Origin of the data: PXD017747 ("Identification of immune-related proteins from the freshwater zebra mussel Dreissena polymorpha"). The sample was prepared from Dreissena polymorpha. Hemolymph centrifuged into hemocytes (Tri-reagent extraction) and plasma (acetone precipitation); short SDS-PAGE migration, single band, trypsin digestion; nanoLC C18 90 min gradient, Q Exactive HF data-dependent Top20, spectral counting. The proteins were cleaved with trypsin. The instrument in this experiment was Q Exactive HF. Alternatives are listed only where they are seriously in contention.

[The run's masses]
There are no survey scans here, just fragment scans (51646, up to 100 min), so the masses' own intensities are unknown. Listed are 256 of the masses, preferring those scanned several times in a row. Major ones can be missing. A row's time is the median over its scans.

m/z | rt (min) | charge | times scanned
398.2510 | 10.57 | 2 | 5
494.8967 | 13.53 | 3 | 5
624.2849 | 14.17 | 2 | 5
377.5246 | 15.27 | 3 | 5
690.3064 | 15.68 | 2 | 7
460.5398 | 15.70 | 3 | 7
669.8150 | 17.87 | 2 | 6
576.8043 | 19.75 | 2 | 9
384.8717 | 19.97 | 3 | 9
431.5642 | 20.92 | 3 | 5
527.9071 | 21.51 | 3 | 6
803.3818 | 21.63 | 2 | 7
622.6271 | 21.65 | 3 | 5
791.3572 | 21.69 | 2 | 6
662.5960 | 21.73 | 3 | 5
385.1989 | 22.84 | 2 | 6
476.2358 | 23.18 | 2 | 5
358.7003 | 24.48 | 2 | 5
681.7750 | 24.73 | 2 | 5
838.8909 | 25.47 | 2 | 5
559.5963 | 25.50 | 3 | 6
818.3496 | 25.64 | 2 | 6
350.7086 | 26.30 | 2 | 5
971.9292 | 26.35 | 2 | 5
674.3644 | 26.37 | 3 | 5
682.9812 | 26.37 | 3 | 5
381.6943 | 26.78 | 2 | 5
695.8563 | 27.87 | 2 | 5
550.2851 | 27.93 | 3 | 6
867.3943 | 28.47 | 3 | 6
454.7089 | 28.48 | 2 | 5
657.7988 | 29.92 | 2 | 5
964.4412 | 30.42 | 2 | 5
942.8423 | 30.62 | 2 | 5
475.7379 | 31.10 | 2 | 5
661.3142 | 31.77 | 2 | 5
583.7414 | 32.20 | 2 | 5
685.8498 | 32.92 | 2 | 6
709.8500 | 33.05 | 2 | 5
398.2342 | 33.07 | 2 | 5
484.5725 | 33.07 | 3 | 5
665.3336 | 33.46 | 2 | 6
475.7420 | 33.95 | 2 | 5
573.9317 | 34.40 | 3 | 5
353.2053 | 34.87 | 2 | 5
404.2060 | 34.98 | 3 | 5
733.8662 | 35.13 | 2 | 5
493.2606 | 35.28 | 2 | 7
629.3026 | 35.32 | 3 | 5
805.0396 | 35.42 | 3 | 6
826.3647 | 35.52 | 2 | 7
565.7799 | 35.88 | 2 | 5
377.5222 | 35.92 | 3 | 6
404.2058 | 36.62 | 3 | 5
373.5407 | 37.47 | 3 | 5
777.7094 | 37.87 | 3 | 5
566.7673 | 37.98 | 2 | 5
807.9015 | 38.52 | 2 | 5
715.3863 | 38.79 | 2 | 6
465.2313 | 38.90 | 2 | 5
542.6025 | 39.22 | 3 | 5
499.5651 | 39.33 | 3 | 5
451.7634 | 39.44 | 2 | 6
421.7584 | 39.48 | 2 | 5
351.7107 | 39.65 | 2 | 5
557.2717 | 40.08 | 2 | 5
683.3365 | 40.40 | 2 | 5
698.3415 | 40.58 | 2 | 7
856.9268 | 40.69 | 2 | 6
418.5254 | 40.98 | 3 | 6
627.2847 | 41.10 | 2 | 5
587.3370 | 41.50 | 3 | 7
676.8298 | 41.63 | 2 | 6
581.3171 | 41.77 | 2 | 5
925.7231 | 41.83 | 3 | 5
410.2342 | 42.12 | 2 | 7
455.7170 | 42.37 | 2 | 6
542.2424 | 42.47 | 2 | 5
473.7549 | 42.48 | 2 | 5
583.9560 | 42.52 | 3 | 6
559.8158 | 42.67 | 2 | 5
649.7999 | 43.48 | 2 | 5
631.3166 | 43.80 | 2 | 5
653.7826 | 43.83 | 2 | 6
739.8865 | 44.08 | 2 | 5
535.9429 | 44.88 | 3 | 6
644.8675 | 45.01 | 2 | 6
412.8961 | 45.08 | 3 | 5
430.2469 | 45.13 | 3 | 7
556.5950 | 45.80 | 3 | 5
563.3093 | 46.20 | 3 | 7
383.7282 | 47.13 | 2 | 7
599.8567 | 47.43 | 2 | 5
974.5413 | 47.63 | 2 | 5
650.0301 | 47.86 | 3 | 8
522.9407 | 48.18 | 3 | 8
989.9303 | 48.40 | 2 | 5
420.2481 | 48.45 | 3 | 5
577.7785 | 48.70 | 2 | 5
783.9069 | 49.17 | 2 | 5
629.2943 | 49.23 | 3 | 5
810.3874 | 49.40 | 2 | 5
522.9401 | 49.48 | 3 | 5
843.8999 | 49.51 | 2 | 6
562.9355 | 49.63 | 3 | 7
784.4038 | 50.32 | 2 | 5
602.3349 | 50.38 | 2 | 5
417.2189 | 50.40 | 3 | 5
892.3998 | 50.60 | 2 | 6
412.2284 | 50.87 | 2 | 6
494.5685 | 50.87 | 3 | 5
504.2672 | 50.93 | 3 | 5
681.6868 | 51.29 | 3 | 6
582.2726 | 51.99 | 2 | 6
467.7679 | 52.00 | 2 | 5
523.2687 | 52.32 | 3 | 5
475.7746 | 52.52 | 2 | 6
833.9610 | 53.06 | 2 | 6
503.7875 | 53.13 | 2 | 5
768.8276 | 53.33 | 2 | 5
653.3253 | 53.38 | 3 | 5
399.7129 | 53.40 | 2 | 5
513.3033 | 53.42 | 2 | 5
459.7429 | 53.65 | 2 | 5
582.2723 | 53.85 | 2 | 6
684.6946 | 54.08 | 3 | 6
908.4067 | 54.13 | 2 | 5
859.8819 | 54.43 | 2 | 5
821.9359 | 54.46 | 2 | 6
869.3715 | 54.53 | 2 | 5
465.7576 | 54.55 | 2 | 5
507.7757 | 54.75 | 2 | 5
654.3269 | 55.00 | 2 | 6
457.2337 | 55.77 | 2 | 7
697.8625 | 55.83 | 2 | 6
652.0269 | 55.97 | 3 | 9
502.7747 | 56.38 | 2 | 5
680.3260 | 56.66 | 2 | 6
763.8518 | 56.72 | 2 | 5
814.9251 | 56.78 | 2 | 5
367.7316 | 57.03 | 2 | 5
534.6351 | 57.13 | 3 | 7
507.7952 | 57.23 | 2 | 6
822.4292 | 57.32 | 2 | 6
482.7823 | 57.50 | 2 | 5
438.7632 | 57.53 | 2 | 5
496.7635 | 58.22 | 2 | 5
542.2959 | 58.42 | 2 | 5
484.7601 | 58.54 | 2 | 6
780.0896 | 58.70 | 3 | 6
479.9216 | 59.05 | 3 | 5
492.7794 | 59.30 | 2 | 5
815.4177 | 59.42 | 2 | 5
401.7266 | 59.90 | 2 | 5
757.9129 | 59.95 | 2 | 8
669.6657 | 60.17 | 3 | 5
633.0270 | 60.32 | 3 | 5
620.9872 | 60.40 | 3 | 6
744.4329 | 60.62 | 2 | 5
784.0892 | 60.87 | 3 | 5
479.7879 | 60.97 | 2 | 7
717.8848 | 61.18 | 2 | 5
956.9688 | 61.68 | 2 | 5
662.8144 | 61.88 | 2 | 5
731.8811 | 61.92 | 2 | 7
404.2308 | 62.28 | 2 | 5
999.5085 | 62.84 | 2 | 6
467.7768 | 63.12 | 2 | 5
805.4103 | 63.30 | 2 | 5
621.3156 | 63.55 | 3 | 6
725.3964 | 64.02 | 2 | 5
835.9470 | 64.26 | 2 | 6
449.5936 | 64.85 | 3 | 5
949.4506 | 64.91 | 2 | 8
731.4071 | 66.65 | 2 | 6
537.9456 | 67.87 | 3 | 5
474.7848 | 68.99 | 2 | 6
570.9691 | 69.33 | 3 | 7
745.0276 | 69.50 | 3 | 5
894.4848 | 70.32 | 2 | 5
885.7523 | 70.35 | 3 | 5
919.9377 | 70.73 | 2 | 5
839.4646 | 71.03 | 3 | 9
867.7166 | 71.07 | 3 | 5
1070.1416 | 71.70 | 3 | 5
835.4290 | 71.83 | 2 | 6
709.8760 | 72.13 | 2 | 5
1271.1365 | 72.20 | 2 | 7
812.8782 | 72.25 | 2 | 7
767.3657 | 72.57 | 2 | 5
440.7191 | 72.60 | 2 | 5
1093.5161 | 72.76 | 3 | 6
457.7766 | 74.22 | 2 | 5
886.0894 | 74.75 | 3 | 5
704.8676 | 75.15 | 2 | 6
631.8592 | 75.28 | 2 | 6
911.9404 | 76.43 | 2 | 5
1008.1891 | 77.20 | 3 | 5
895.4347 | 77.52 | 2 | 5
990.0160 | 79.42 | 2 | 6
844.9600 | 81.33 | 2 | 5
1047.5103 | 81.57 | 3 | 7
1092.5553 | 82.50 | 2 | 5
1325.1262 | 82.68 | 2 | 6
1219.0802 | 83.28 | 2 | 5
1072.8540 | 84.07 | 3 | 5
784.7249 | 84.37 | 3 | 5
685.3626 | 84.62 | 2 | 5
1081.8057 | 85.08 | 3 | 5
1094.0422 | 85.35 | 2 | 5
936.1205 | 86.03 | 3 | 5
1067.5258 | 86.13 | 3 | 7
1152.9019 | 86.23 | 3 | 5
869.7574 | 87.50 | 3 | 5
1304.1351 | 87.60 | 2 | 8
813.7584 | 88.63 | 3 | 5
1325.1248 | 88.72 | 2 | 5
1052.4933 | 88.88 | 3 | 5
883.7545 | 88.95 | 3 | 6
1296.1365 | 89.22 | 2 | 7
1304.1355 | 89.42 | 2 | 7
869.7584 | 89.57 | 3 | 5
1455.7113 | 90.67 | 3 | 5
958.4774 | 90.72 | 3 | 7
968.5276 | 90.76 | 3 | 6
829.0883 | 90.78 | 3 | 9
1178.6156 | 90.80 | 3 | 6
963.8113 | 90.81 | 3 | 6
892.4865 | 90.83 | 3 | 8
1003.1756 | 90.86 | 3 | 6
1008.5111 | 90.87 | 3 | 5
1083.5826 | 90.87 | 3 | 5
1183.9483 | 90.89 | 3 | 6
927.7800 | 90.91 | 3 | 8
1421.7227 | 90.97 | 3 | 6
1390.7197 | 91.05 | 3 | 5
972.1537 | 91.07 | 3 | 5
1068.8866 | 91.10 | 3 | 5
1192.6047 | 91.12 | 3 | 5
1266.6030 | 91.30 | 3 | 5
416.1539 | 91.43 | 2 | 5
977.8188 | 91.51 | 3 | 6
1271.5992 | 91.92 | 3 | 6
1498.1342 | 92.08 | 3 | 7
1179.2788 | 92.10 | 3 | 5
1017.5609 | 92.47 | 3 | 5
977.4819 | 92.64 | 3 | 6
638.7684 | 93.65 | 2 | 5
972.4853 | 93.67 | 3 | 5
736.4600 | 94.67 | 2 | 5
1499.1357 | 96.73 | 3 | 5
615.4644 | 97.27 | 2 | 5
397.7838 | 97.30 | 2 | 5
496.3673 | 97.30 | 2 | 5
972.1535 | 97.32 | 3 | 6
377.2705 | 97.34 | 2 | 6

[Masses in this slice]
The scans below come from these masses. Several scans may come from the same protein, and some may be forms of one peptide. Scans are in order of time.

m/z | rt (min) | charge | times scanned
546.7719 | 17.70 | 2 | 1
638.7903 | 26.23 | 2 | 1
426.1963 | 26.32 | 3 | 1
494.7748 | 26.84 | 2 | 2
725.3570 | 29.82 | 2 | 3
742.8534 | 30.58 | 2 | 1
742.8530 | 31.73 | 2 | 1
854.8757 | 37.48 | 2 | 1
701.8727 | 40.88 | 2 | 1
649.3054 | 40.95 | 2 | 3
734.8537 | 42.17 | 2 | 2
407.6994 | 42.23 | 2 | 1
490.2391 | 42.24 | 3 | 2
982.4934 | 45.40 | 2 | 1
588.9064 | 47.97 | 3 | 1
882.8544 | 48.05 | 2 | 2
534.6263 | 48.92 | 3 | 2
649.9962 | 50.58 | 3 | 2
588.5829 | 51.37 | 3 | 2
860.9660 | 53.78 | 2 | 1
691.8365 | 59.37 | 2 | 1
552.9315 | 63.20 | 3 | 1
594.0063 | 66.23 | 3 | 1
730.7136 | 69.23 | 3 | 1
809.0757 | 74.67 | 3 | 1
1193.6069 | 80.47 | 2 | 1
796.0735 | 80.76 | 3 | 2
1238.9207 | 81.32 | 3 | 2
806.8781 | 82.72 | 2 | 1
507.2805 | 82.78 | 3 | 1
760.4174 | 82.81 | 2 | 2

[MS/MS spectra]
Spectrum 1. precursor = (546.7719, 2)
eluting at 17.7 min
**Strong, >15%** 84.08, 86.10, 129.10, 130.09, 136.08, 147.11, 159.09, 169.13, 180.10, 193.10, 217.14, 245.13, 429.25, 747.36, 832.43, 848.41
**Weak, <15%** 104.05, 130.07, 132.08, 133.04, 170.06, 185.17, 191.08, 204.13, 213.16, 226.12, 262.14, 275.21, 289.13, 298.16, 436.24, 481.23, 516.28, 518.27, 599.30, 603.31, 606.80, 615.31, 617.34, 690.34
Fragment matches:
y1 147.11
y2 204.13
y4 429.25
y6 603.31
y7 690.34
y8 747.36
y9 848.41
b2 245.13
y1-H2O 129.10
y1-NH3 130.09
y10-H2O^2+ 481.23
a2 217.14
imm K-NH3 84.08
imm L/I 86.10
imm M 104.05
Peptide: LMTGSSSPQGK (99%)

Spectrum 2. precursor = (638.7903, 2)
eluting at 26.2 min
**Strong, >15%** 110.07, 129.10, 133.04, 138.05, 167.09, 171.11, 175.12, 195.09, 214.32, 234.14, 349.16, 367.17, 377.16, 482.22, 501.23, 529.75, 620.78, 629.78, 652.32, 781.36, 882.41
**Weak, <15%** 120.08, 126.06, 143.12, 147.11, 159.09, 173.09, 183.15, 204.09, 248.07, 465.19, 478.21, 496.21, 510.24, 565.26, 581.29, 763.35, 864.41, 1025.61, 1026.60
Fragment matches:
y1 175.12
y3 482.22
y4 581.29
y5 652.32
y6 781.36
y7 882.41
y8^2+ 510.24
b5 496.21
b9^2+ 478.21
y3-NH3 465.19
y6-H2O 763.35
y7-H2O 864.41
y8-H2O^2+ 501.23
y9-H2O^2+ 529.75
y10-H2O^2+ 565.26
b4-H2O 377.16
a2 173.09
prec-H2O^2+ 629.78
int AV-CO 143.12
int GH-CO 167.09
int AV 171.11
int GH 195.09
int AGHT 367.17
imm H 110.07
imm F 120.08
imm C(cam) 133.04
Peptide: EAGHTEAVC[Carbamidomethyl]FR (99%)

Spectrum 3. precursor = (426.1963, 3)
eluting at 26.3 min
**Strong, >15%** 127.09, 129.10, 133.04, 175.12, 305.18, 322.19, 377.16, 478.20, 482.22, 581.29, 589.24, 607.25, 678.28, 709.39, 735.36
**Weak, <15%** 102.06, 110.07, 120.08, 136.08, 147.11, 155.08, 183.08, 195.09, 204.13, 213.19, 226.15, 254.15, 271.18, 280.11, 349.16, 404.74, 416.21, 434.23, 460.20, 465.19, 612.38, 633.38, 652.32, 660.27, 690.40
The same neutral mass as scan 2, at another charge and at about the same time. Recurring here: that scan's b9^2+, y1, y3, y4 and y5.
Fragment matches:
y1 175.12
y2 322.19
y3 482.22
y4 581.29
y5 652.32
b9^2+ 478.20
y3-NH3 465.19
b2-H2O 183.08
b4-H2O 377.16
b6-H2O 607.25
b7-H2O 678.28
a1 102.06
int GH 195.09
imm H 110.07
imm F 120.08
imm C(cam) 133.04
Peptide: EAGHTEAVC[Carbamidomethyl]FR (99%)

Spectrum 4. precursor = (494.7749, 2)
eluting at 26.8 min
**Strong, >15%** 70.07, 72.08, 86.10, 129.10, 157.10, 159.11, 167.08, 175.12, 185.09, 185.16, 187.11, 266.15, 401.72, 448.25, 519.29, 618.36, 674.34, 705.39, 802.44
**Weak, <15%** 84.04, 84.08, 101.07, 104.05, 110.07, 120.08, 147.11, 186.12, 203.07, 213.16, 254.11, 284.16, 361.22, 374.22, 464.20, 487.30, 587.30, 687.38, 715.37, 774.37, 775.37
Fragment matches:
y1 175.12
y3 361.22
y4 448.25
y5 519.29
y6 618.36
y7 705.39
y8 802.44
y8^2+ 401.72
b2 187.11
b3 284.16
y7-H2O 687.38
b3-H2O 266.15
a2 159.11
int SP-CO 157.10
int SP-H2O 167.08
int SP 185.09
imm P 70.07
imm V 72.08
Peptide: VSPSVASSVR (99%)

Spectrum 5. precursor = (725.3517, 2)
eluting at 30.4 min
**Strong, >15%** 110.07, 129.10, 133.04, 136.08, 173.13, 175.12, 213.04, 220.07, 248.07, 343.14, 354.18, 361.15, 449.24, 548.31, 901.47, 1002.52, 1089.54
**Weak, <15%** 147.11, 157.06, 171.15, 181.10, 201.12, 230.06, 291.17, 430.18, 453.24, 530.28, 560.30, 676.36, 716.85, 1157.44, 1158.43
Fragment matches:
y1 147.11
y3 291.17
y5 449.24
y6 548.31
y7 676.36
y9 901.47
y10 1002.52
y11 1089.54
b2 248.07
b3 361.15
y1-H2O 129.10
b2-H2O 230.06
b3-H2O 343.14
b4-H2O 430.18
a1 133.04
a2 220.07
prec-NH3^2+ 716.85
int SL-CO 173.13
int SL 201.12
int PQQ 354.18
int PQQV 453.24
Peptide: C[Carbamidomethyl]SLSTPQQVGTSGK (99%)

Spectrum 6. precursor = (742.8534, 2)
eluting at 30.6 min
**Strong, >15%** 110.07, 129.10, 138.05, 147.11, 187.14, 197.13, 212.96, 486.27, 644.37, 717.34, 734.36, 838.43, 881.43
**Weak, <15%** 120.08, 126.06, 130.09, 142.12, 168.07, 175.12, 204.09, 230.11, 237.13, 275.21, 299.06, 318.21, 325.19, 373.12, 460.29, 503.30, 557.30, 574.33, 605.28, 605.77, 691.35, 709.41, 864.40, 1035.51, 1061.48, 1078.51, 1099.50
Fragment matches:
y1 147.11
y2 318.21
y4 503.30
y5 574.33
y6 734.36
y7 881.43
y1-H2O 129.10
y1-NH3 130.09
y4-NH3 486.27
y5-NH3 557.30
y6-NH3 717.34
y7-NH3 864.40
y9-CH4SO 1078.51
b2-H2O 197.13
b3-H2O 325.19
a2 187.14
imm F 120.08
Peptide: LTQNM[Oxidation]FC[Carbamidomethyl]AGQK[Carbamyl]K (80%)

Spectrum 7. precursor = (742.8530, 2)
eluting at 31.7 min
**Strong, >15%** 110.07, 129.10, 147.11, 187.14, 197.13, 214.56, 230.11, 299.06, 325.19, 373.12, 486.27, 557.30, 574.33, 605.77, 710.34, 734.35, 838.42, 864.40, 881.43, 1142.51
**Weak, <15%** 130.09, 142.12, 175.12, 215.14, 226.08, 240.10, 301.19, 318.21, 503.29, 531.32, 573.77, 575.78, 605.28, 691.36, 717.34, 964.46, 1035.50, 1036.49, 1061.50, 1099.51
Fragment matches:
y1 147.11
y2 318.21
y4 503.29
y5 574.33
y6 734.35
y7 881.43
y9 1142.51
b2 215.14
y1-H2O 129.10
y1-NH3 130.09
y2-NH3 301.19
y4-NH3 486.27
y5-NH3 557.30
y6-NH3 717.34
y7-NH3 864.40
b2-H2O 197.13
b3-H2O 325.19
a2 187.14
int TQ 230.11
Peptide: LTQNM[Oxidation]FC[Carbamidomethyl]AGQK[Carbamyl]K (90%)

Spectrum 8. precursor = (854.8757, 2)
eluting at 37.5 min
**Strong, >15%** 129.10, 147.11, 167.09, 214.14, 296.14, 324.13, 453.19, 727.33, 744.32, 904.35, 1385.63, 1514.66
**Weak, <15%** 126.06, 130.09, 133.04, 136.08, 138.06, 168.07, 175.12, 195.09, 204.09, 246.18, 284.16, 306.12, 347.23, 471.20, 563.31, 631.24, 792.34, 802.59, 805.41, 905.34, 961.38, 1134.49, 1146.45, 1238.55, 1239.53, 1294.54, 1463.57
Fragment matches: none made
Peptide: no reliable match

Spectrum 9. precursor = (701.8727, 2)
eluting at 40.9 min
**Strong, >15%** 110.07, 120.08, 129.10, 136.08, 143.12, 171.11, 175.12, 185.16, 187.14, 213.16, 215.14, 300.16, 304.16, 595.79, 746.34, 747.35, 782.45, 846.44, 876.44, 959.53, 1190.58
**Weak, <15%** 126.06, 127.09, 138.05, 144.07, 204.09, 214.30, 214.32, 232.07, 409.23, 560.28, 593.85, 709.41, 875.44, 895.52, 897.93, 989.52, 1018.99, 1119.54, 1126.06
Fragment matches:
y1 175.12
y2 304.16
y9 1119.54
y9^2+ 560.28
y10 1190.58
y10^2+ 595.79
b2 213.16
a2 185.16
int IGE 300.16
Peptide: VIAC[Carbamidomethyl]IGEKLDER (99%)

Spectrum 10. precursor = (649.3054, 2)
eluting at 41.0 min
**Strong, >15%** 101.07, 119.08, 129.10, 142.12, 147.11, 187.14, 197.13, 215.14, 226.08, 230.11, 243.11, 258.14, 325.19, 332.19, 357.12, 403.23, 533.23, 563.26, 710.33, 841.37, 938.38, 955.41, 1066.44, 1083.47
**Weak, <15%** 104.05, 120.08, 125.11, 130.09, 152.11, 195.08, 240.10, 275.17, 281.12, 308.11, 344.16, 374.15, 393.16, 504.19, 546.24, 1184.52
Relative to scan 7, this peptide measures about 187.10 Da lighter. The peaks in common include scan 7's b2 and y1. Moved by the same mass: scan 7's y9 to 955.41 (y8 here).
Fragment matches:
y1 147.11
y2 275.17
y3 332.19
y4 403.23
y5 563.26
y6 710.33
y7 841.37
y8 955.41
y9 1083.47
y10 1184.52
b2 215.14
y1-H2O 129.10
y1-NH3 130.09
y2-NH3 258.14
y5-NH3 546.24
y8-NH3 938.38
y9-NH3 1066.44
b2-H2O 197.13
b3-H2O 325.19
a2 187.14
int TQ 230.11
int QN 243.11
int FC[Carbamidomethyl] 308.11
int TQN 344.16
int QNM 374.15
int NMF 393.16
imm Q 101.07
imm M 104.05
imm F 120.08
Peptide: LTQNMFC[Carbamidomethyl]AGQK (99%)

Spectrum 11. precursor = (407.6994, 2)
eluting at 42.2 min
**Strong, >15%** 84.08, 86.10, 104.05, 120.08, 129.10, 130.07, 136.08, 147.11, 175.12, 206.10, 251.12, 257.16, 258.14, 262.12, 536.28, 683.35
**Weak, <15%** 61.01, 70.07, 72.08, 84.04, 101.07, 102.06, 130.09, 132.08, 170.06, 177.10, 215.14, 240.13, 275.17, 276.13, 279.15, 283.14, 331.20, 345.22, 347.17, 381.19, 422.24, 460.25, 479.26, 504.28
Fragment matches:
y1 147.11
y2 275.17
y3 422.24
y4 479.26
y4^2+ 240.13
y5 536.28
y6 683.35
y1-H2O 129.10
y1-NH3 130.09
y2-H2O 257.16
y2-NH3 258.14
a2 251.12
int FGG 262.12
int FQ 276.13
imm Q-NH3 84.04
imm K-NH3 84.08
imm Q 101.07
imm M 104.05
imm F 120.08
Peptide: MFGGFQK (99%)

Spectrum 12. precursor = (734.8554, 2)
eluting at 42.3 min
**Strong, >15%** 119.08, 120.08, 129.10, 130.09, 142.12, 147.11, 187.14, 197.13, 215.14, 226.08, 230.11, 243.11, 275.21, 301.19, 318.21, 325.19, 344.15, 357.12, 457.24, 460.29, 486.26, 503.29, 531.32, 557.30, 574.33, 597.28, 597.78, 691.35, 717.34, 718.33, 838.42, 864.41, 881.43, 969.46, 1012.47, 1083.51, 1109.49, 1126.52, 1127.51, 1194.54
Against scan 7, the neutral mass is about 16.00 Da lighter. The peaks in common include scan 7's b2, y1, y2, y4, y5 and y7. Moved by the same mass: scan 7's y9 to 1126.52.
Fragment matches:
y1 147.11
y2 318.21
y4 503.29
y5 574.33
y7 881.43
y8 1012.47
y9 1126.52
b2 215.14
b4 457.24
y1-H2O 129.10
y1-NH3 130.09
y2-NH3 301.19
y4-NH3 486.26
y5-NH3 557.30
y7-NH3 864.41
y9-NH3 1109.49
b2-H2O 197.13
b3-H2O 325.19
b6-H2O 717.34
b6-NH3 718.33
a2 187.14
int TQ 230.11
int QN 243.11
int TQN 344.15
imm F 120.08
Peptide: LTQNMFC[Carbamidomethyl]AGQK[Carbamyl]K (70%)

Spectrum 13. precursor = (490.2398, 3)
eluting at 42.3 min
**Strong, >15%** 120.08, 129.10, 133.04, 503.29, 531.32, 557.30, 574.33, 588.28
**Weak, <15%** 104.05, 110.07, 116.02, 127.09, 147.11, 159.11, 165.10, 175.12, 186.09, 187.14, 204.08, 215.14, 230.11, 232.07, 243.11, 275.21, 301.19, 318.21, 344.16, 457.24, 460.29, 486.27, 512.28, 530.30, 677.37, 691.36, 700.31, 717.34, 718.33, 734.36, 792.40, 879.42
Relative to scan 7, the neutral mass is about 15.99 Da lighter. The peaks in common include that scan's b2, y1, y2, y4, y5 and y6.
Fragment matches:
y1 147.11
y2 318.21
y4 503.29
y5 574.33
y6 734.36
b2 215.14
b4 457.24
b5 588.28
y1-H2O 129.10
y2-NH3 301.19
y4-NH3 486.27
y5-NH3 557.30
b6-H2O 717.34
b6-NH3 718.33
a2 187.14
int GQ 186.09
int C[Carbamidomethyl]A-CO 204.08
int TQ 230.11
int C[Carbamidomethyl]A 232.07
int QN 243.11
int TQN 344.16
imm M 104.05
imm F 120.08
imm C(cam) 133.04
Peptide: LTQNMFC[Carbamidomethyl]AGQK[Carbamyl]K (90%)

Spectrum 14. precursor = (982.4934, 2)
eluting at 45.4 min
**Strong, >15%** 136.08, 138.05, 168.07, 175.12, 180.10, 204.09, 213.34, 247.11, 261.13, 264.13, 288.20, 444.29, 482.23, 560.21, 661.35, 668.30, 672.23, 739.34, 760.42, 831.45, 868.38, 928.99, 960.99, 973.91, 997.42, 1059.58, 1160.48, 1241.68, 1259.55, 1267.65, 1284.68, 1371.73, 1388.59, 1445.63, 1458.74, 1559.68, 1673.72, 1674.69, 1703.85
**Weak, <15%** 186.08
Fragment matches:
y1 175.12
y2 288.20
y4 444.29
y6 661.35
y7 760.42
y8 831.45
y10 1059.58
y12 1284.68
y13 1371.73
y14 1458.74
y17 1703.85
b2 261.13
y12-NH3 1267.65
b16-H2O 1559.68
Peptide: LM[Oxidation]TGSSSPQGK[Carbamyl]AVGC[Carbamidomethyl]GVLR (90%)

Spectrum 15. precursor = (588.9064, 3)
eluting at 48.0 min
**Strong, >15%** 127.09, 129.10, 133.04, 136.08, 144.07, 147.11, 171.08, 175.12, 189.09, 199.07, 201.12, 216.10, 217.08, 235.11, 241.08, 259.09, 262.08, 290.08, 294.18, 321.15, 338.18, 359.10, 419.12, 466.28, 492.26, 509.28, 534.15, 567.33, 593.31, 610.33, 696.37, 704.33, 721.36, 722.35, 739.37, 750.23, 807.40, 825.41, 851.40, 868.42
Fragment matches:
y1 175.12
y2 338.18
y3 509.28
y4 610.33
y5 739.37
y6 868.42
b2 217.08
b6 750.23
y2-NH3 321.15
y3-NH3 492.26
y4-NH3 593.31
y5-H2O 721.36
y5-NH3 722.35
y6-NH3 851.40
b2-H2O 199.07
b3-H2O 359.10
a2 189.09
int EE-H2O 241.08
int EE 259.09
int TC[Carbamidomethyl] 262.08
int C[Carbamidomethyl]E 290.08
int C[Carbamidomethyl]EE 419.12
int C[Carbamidomethyl]EED 534.15
imm C(cam) 133.04
imm Y 136.08
Peptide: DTC[Carbamidomethyl]EEDFEETK[Carbamyl]YR (90%)

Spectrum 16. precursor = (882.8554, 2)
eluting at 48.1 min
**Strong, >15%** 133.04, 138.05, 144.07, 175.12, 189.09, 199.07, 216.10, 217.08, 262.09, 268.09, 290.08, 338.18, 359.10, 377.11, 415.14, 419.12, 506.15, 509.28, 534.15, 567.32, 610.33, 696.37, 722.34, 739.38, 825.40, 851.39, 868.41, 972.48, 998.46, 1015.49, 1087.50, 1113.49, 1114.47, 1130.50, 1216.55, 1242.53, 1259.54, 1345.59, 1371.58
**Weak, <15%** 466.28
The same neutral mass as scan 15, in a different charge state and at about the same time. The peaks in common include scan 15's b2, y1, y2, y3, y4, y5 and y6.
Fragment matches:
y1 175.12
y2 338.18
y3 509.28
y4 610.33
y5 739.38
y6 868.41
y7 1015.49
y8 1130.50
y9 1259.54
b2 217.08
b3 377.11
b4 506.15
y5-NH3 722.34
y6-NH3 851.39
y7-NH3 998.46
y8-NH3 1113.49
y9-NH3 1242.53
y10-NH3 1371.58
b2-H2O 199.07
b3-H2O 359.10
a2 189.09
int TC[Carbamidomethyl] 262.09
int C[Carbamidomethyl]E 290.08
int C[Carbamidomethyl]EE 419.12
int C[Carbamidomethyl]EED 534.15
imm C(cam) 133.04
Peptide: DTC[Carbamidomethyl]EEDFEETK[Carbamyl]YR (90%)

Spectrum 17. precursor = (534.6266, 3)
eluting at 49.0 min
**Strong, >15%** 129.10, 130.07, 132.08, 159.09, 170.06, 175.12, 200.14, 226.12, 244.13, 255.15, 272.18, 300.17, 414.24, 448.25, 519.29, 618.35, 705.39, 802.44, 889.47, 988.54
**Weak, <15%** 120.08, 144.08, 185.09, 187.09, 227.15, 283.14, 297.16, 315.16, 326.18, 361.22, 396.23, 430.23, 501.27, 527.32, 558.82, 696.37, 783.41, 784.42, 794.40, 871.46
Compared with scan 4, the neutral mass is about 613.32 Da heavier. The peaks in common include scan 4's y1, y3, y4, y5, y6, y7 and y8.
Fragment matches:
y1 175.12
y3 361.22
y4 448.25
y5 519.29
y6 618.35
y7 705.39
y8 802.44
y9 889.47
y10 988.54
y11^2+ 558.82
b2 300.17
y8-H2O 784.42
y9-H2O 871.46
b6-NH3 696.37
b7-NH3 783.41
a2 272.18
int SP 185.09
int DK 244.13
int ADK 315.16
int ADKV 414.24
int DKVS 430.23
imm W 159.09
Peptide: WLADKVSPSVASSVR (99%)

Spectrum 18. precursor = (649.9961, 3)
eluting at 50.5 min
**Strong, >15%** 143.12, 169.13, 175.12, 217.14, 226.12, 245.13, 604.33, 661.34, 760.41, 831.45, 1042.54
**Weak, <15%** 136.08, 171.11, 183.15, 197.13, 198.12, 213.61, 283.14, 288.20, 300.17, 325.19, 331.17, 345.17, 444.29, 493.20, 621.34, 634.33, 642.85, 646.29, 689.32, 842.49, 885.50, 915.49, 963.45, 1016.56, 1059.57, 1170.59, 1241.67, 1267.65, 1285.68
Relative to scan 14, this peptide measures about 16.01 Da lighter. Recurring here: scan 14's y1, y2, y4, y6, y7, y8 and y10.
Fragment matches:
y1 175.12
y2 288.20
y4 444.29
y5 604.33
y6 661.34
y7 760.41
y8 831.45
y10 1059.57
y12^2+ 642.85
b2 245.13
y10-NH3 1042.54
y12-NH3 1267.65
y12-NH3^2+ 634.33
b7-H2O 646.29
a2 217.14
int AV-CO 143.12
int AV 171.11
int PQ-CO 198.12
int PQ 226.12
int PQG 283.14
int GK[Carbamyl]A 300.17
Peptide: LMTGSSSPQGK[Carbamyl]AVGC[Carbamidomethyl]GVLR (90%)

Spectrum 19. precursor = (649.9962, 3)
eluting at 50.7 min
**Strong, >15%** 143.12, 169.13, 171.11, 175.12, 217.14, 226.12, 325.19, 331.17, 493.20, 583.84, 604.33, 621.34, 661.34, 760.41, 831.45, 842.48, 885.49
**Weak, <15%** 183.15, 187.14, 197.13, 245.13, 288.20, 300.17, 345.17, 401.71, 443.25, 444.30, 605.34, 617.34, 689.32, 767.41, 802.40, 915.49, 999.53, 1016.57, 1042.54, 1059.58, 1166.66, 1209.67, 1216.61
Same precursor as scan 18 and at about the same time. Shared peaks include that scan's y1, y2, y4, y5, y6, y7, y8 and y10.
Fragment matches:
y1 175.12
y2 288.20
y4 444.30
y5 604.33
y6 661.34
y7 760.41
y8 831.45
y10 1059.58
b2 245.13
y10-NH3 1042.54
a2 217.14
int AV-CO 143.12
int AV 171.11
int PQ 226.12
int GK[Carbamyl]A 300.17
Peptide: LMTGSSSPQGK[Carbamyl]AVGC[Carbamidomethyl]GVLR (80%)

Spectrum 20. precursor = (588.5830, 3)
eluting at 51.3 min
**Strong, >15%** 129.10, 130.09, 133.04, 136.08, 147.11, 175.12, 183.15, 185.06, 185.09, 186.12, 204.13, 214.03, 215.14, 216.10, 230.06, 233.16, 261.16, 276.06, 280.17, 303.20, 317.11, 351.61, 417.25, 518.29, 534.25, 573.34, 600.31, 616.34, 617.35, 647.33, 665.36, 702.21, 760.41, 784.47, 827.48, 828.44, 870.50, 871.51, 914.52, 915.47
Fragment matches:
y1 147.11
y2 204.13
y3 303.20
y4 417.25
y5 518.29
y6 665.36
b2 276.06
y1-H2O 129.10
y1-NH3 130.09
y2-H2O 186.12
a1 133.04
imm Y 136.08
Peptide: C[Carbamidomethyl]DSPNNYTM[Oxidation]FTNVGK (98%)

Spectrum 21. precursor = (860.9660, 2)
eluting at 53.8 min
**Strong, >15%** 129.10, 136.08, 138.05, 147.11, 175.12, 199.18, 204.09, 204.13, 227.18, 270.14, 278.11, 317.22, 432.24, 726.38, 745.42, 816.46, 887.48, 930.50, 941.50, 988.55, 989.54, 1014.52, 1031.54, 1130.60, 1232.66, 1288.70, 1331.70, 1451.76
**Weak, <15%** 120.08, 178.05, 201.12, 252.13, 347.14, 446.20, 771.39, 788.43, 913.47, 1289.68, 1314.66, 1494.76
Fragment matches:
y1 147.11
y2 204.13
y3 317.22
y4 432.24
y7 788.43
y9 930.50
y10 1031.54
y11 1130.60
y14 1331.70
y15 1494.76
b2 227.18
b13 1289.68
y1-H2O 129.10
y7-NH3 771.39
y9-NH3 913.47
y10-NH3 1014.52
y14-NH3 1314.66
a2 199.18
int VT 201.12
int YGG 278.11
imm Y 136.08
Peptide: IIYGGSVTAANAK[Carbamyl]DLGK (75%)

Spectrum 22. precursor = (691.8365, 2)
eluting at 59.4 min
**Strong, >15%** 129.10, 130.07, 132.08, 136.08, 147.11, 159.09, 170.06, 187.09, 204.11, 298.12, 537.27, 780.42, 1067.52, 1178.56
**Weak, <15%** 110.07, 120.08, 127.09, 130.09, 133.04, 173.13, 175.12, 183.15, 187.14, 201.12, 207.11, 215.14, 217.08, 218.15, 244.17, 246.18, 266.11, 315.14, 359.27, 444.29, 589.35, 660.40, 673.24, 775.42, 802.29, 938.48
Fragment matches:
y1 147.11
y2 246.18
y3 359.27
y5 589.35
y6 660.40
y7 775.42
y8 938.48
y9 1067.52
b2 315.14
y1-H2O 129.10
y1-NH3 130.09
y10-NH3 1178.56
b2-NH3 298.12
imm Y 136.08
imm W 159.09
Peptide: WQEYDATELVK as its M+1 isotope (99%)

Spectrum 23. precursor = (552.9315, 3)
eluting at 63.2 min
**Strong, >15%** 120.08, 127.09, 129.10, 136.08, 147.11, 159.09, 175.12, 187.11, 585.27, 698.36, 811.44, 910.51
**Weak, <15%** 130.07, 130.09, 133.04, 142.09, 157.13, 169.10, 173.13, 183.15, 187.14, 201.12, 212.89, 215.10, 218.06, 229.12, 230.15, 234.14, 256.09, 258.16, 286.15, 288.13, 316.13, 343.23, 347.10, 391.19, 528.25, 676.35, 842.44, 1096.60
Fragment matches:
y1 175.12
y3 391.19
y4 528.25
y5 585.27
y6 698.36
y7 811.44
y8 910.51
y9 1096.60
b2 215.10
y2-H2O 286.15
a2 187.11
int GC[Carbamidomethyl] 218.06
int EW-CO 288.13
int EW 316.13
int GC[Carbamidomethyl]E 347.10
imm C(cam) 133.04
imm W 159.09
Peptide: DVGC[Carbamidomethyl]EWVILGHSER (99%)

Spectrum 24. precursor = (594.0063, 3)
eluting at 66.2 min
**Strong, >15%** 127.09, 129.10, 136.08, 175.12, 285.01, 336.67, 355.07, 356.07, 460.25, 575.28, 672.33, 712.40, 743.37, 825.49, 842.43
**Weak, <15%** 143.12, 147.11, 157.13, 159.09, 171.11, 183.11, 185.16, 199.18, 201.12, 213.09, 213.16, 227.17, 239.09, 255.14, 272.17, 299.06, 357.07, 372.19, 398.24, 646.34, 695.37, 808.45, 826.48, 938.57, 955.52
Fragment matches:
y1 175.12
y2 272.17
y4 460.25
y5 575.28
y6 672.33
y6^2+ 336.67
y7 743.37
y7^2+ 372.19
y8 842.43
y9 955.52
b2 171.11
b7 712.40
b8 825.49
b9 938.57
y2-NH3 255.14
b7-NH3 695.37
b8-NH3 808.45
a2 143.12
int LV-CO 185.16
int II-CO 199.18
int PD 213.09
int LV 213.16
int II 227.17
Peptide: VAAEK[Carbamyl]GIILVAPDTSPR (85%)

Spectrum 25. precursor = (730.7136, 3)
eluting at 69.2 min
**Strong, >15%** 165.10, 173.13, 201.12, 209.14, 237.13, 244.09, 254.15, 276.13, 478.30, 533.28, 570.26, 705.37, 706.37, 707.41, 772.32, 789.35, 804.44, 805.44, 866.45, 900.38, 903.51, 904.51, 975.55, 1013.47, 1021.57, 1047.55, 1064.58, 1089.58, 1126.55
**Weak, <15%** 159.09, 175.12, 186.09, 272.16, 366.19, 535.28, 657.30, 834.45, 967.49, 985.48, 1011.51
Fragment matches:
y4 478.30
y6 707.41
y9 1064.58
b2 237.13
b5 570.26
b6 657.30
b7 772.32
b8 900.38
b9 1013.47
b10 1126.55
y9-NH3 1047.55
y15-H2O^2+ 866.45
b3-H2O 366.19
a2 209.14
a9 985.48
int DQ 244.09
int QF 276.13
Peptide: HVFGESDQLIGEK[Carbamyl]TQFALK (90%)

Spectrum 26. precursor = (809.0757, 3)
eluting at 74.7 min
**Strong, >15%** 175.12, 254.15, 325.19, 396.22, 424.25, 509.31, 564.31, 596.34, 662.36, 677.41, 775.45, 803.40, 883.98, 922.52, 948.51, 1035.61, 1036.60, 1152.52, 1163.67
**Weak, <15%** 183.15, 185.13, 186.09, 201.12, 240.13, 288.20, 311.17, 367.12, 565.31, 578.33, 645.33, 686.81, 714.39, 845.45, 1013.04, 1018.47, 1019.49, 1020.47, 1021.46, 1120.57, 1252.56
Fragment matches:
y1 175.12
y4 565.31
y5 662.36
y6 775.45
y7 922.52
y8 1035.61
y9 1163.67
y14^2+ 883.98
y18^2+ 1120.57
b2 186.09
y5-NH3 645.33
b12-H2O^2+ 686.81
prec-NH3^3+ 803.40
Peptide: QGSEEQPKDLQQIFLPYVQR with a sodium ion in place of a proton (+21.982 Da); the site is not settled (40%)

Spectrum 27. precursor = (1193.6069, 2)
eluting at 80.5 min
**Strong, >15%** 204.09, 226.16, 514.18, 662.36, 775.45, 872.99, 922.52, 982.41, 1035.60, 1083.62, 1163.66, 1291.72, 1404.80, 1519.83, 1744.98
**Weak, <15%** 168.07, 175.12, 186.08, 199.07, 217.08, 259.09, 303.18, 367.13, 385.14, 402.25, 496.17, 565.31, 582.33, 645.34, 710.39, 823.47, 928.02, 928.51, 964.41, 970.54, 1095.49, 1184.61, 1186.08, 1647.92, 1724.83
Fragment matches:
y1 175.12
y2 303.18
y3 402.25
y4 565.31
y5 662.36
y6 775.45
y7 922.52
y8 1035.60
y9 1163.66
y10 1291.72
y11 1404.80
y12 1519.83
y13 1647.92
y14 1744.98
y14^2+ 872.99
b4 385.14
b5 514.18
b9 982.41
b10 1095.49
y5-NH3 645.34
y15-H2O^2+ 928.02
y15-NH3^2+ 928.51
b4-H2O 367.13
b5-H2O 496.17
prec-H2O^2+ 1184.61
int SE-H2O 199.07
int SE 217.08
int PK 226.16
int EE 259.09
int PKDLQ 582.33
int PKDLQQ 710.39
Peptide: [Gln->pyro-Glu]-QGSEEQPKDLQQIFLPYVQR (99%)

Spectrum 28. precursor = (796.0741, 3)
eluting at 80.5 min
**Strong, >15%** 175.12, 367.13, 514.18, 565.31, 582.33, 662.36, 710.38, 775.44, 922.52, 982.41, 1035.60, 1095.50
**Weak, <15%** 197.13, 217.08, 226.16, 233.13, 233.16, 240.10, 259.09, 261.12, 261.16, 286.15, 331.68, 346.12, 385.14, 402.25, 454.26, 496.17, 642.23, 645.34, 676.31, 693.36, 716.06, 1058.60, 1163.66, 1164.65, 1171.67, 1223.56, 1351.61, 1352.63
The same neutral mass as scan 27, in a different charge state and at about the same time. Recurring here: that scan's y1, y3, y4, y5, y6, y7, y8 and y9.
Fragment matches:
y1 175.12
y3 402.25
y4 565.31
y5 662.36
y5^2+ 331.68
y6 775.44
y7 922.52
y8 1035.60
y9 1163.66
y9^2+ 582.33
b4 385.14
b5 514.18
b6 642.23
b9 982.41
b10 1095.50
b11 1223.56
b12 1351.61
b12^2+ 676.31
y2-NH3 286.15
y5-NH3 645.34
b4-H2O 367.13
b5-H2O 496.17
int SE 217.08
int PK 226.16
int PY-CO 233.13
int IF-CO 233.16
int EE 259.09
int PY 261.12
int IF 261.16
int SEE 346.12
int PKDL 454.26
int PKDLQQ 710.38
Peptide: [Gln->pyro-Glu]-QGSEEQPKDLQQIFLPYVQR (99%)

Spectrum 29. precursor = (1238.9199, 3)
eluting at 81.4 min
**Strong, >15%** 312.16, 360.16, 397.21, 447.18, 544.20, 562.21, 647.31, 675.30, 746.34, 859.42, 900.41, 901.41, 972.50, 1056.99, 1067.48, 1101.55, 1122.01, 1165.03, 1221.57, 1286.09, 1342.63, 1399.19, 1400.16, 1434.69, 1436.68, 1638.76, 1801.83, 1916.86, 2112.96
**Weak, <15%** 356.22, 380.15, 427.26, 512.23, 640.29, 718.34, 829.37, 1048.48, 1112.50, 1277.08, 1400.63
Fragment matches:
y3 397.21
y4 512.23
y5 640.29
y9 1067.48
y12 1436.68
y14 1638.76
y15 1801.83
y15^2+ 901.41
y16 1916.86
y18 2112.96
y18^2+ 1056.99
y20^2+ 1165.03
y21^2+ 1221.57
y22^2+ 1286.09
y23^2+ 1342.63
y25^2+ 1434.69
y18-NH3^2+ 1048.48
y19-H2O^2+ 1112.50
y22-H2O^2+ 1277.08
b8-H2O 829.37
b9-H2O 900.41
b26-NH3^2+ 1400.16
int PVD 312.16
int LLE 356.22
int PFD 360.16
int ALLE 427.26
int PFDS 447.18
int PFDSD 562.21
int PFDSDI 675.30
Peptide: TAPFDSDIALLELSEPVDYSDNVRPAC[Carbamidomethyl]VQDYSK (90%)

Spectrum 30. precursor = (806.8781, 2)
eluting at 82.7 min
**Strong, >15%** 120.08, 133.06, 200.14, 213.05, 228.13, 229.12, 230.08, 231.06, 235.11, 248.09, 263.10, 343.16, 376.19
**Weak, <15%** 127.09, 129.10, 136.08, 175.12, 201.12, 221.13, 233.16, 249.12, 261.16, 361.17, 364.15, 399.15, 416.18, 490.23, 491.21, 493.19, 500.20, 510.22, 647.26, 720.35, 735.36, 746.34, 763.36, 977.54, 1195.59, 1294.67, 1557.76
Fragment matches:
y1 133.06
y2 248.09
y3 361.17
b2 249.12
b3 364.15
b4 493.19
b6 763.36
y2-H2O 230.08
y2-NH3 231.06
y3-H2O 343.16
y4-H2O 490.23
y4-NH3 491.21
b5-NH3 647.26
b6-NH3 746.34
a2 221.13
a6 735.36
int NI-CO 200.14
int ID-CO 201.12
int NI 228.13
int ID 229.12
int FL-CO 233.16
int DF-CO 235.11
int FL 261.16
int DF 263.10
int IDF 376.19
int DEK[Carbamyl] 416.18
imm F 120.08
Peptide: FTDEK[Carbamyl]VNIDFLDN (90%)

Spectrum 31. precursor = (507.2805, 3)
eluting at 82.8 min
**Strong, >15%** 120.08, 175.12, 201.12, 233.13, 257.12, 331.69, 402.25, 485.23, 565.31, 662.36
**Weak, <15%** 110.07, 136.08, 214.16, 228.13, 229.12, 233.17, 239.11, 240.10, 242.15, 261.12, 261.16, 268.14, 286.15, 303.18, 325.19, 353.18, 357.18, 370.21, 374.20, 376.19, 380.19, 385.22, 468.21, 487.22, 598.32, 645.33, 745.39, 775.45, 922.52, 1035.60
Against scan 27, the neutral mass is about 866.38 Da lighter. Recurring here: scan 27's y1, y2, y3, y4, y5, y6, y7 and y8.
Fragment matches:
y1 175.12
y2 303.18
y3 402.25
y4 565.31
y5 662.36
y5^2+ 331.69
y6 775.45
y7 922.52
y8 1035.60
b2 229.12
b3 357.18
b4 485.23
b5 598.32
b6 745.39
y2-NH3 286.15
y3-NH3 385.22
y5-NH3 645.33
b4-NH3 468.21
a2 201.12
int LQ-CO 214.16
int VQ 228.13
int PY-CO 233.13
int IF-CO 233.17
int LQ 242.15
int QQ 257.12
int PY 261.12
int IF 261.16
int LQQ 370.21
imm F 120.08
imm Y 136.08
Peptide: DLQQIFLPYVQR (99%)

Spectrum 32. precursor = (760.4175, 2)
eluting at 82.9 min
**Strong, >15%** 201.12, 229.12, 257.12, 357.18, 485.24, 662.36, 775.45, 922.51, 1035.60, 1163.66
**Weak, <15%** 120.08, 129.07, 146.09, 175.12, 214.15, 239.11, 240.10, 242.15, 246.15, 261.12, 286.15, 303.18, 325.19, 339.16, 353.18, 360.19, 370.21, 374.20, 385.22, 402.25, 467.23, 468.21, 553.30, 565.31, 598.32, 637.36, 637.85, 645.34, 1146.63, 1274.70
The same neutral mass as scan 31, in a different charge state and at about the same time. Shared peaks include that scan's y1, y2, y3, y4, y5, y6, y7 and y8.
Fragment matches:
y1 175.12
y2 303.18
y3 402.25
y4 565.31
y5 662.36
y6 775.45
y7 922.51
y8 1035.60
y9 1163.66
b2 229.12
b3 357.18
b4 485.24
b5 598.32
y2-NH3 286.15
y3-NH3 385.22
y5-NH3 645.34
y9-NH3 1146.63
y10-NH3 1274.70
y10-NH3^2+ 637.85
b3-H2O 339.16
b4-H2O 467.23
b4-NH3 468.21
a2 201.12
int LQ-CO 214.15
int LQ 242.15
int QQ 257.12
int PY 261.12
int PYV 360.19
int LQQ 370.21
imm F 120.08
Peptide: DLQQIFLPYVQR (99%)

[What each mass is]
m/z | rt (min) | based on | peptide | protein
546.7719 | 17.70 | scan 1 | LMTGSSSPQGK | Uncharacterized protein (A0A9D4GNJ1)
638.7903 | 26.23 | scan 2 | EAGHTEAVC[Carbamidomethyl]FR | Triosephosphate isomerase (A0A9D4H4Y6)
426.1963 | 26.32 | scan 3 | EAGHTEAVC[Carbamidomethyl]FR | Triosephosphate isomerase (A0A9D4H4Y6)
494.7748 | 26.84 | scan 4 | VSPSVASSVR | Triosephosphate isomerase (A0A9D4H4Y6)
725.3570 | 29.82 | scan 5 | C[Carbamidomethyl]SLSTPQQVGTSGK | Sulfotransferase domain-containing protein (A0A9D4J975)
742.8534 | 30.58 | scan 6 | LTQNM[Oxidation]FC[Carbamidomethyl]AGQK[Carbamyl]K (uncertain) | Uncharacterized protein (A0A9D4GNJ1), if the peptide is right
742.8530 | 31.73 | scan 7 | LTQNM[Oxidation]FC[Carbamidomethyl]AGQK[Carbamyl]K | Uncharacterized protein (A0A9D4GNJ1)
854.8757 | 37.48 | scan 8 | unknown | -
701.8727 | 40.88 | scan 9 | VIAC[Carbamidomethyl]IGEKLDER | Triosephosphate isomerase (A0A9D4H4Y6)
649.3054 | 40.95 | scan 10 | LTQNMFC[Carbamidomethyl]AGQK | Uncharacterized protein (A0A9D4GNJ1)
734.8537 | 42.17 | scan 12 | LTQNMFC[Carbamidomethyl]AGQK[Carbamyl]K (uncertain) | Uncharacterized protein (A0A9D4GNJ1), if the peptide is right
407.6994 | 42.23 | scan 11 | MFGGFQK | S-formylglutathione hydrolase (A0A9D4JJM2)
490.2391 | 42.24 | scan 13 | LTQNMFC[Carbamidomethyl]AGQK[Carbamyl]K | Uncharacterized protein (A0A9D4GNJ1)
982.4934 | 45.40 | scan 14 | LM[Oxidation]TGSSSPQGK[Carbamyl]AVGC[Carbamidomethyl]GVLR | Uncharacterized protein (A0A9D4GNJ1)
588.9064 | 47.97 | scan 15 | DTC[Carbamidomethyl]EEDFEETK[Carbamyl]YR | Uncharacterized protein (A0A9D4GNJ1)
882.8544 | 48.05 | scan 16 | DTC[Carbamidomethyl]EEDFEETK[Carbamyl]YR | Uncharacterized protein (A0A9D4GNJ1)
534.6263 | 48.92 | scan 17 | WLADKVSPSVASSVR | Triosephosphate isomerase (A0A9D4H4Y6)
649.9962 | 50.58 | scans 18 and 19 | LMTGSSSPQGK[Carbamyl]AVGC[Carbamidomethyl]GVLR | Uncharacterized protein (A0A9D4GNJ1)
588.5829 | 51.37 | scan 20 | C[Carbamidomethyl]DSPNNYTM[Oxidation]FTNVGK | Uncharacterized protein (A0A9D4GNJ1)
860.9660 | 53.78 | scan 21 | IIYGGSVTAANAK[Carbamyl]DLGK (uncertain) | Triosephosphate isomerase (A0A9D4H4Y6), if the peptide is right
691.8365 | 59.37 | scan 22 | WQEYDATELVK as its M+1 isotope | S-formylglutathione hydrolase (A0A9D4JJM2)
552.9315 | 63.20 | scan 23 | DVGC[Carbamidomethyl]EWVILGHSER | Triosephosphate isomerase (A0A9D4H4Y6)
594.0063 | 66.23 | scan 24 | VAAEK[Carbamyl]GIILVAPDTSPR | S-formylglutathione hydrolase (A0A9D4JJM2)
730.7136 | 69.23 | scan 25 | HVFGESDQLIGEK[Carbamyl]TQFALK | Triosephosphate isomerase (A0A9D4H4Y6)
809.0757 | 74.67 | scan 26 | QGSEEQPKDLQQIFLPYVQR + a sodium ion in place of a proton (+21.982 Da) (site open) (only a guess) | Uncharacterized protein (A0A9D4GNJ1), if the peptide is right
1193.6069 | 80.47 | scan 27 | [Gln->pyro-Glu]-QGSEEQPKDLQQIFLPYVQR | Uncharacterized protein (A0A9D4GNJ1)
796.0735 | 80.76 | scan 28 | [Gln->pyro-Glu]-QGSEEQPKDLQQIFLPYVQR | Uncharacterized protein (A0A9D4GNJ1)
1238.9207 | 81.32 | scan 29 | TAPFDSDIALLELSEPVDYSDNVRPAC[Carbamidomethyl]VQDYSK | Uncharacterized protein (A0A9D4GNJ1)
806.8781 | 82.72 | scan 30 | FTDEK[Carbamyl]VNIDFLDN | Uncharacterized protein (A0A9D4GNJ1)
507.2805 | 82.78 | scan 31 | DLQQIFLPYVQR | Uncharacterized protein (A0A9D4GNJ1)
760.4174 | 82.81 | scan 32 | DLQQIFLPYVQR | Uncharacterized protein (A0A9D4GNJ1)

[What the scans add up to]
- Scans 1, 7, 10, 13, 14, 15, 16, 18, 20, 27, 28, 29, 30, 31 and 32: 10 peptides of Uncharacterized protein (DPMN_121836, A0A9D4GNJ1). These scans cover residues 269-301, 305-368, 405-419 and 430-442 of its 442 residues. Scans 6, 12, 19 and 26 may belong here too.
- Scans 2, 3, 4, 9, 17, 23 and 25: 6 peptides of Triosephosphate isomerase (DPMN_130330, A0A9D4H4Y6). These scans cover residues 86-99, 101-119, 124-146 and 194-208 of its 251 residues. Scan 21 may belong here too.
- Scans 11, 22 and 24: 3 peptides of S-formylglutathione hydrolase (DPMN_143380, A0A9D4JJM2). These scans cover residues 41-47, 100-116 and 229-239 of its 312 residues.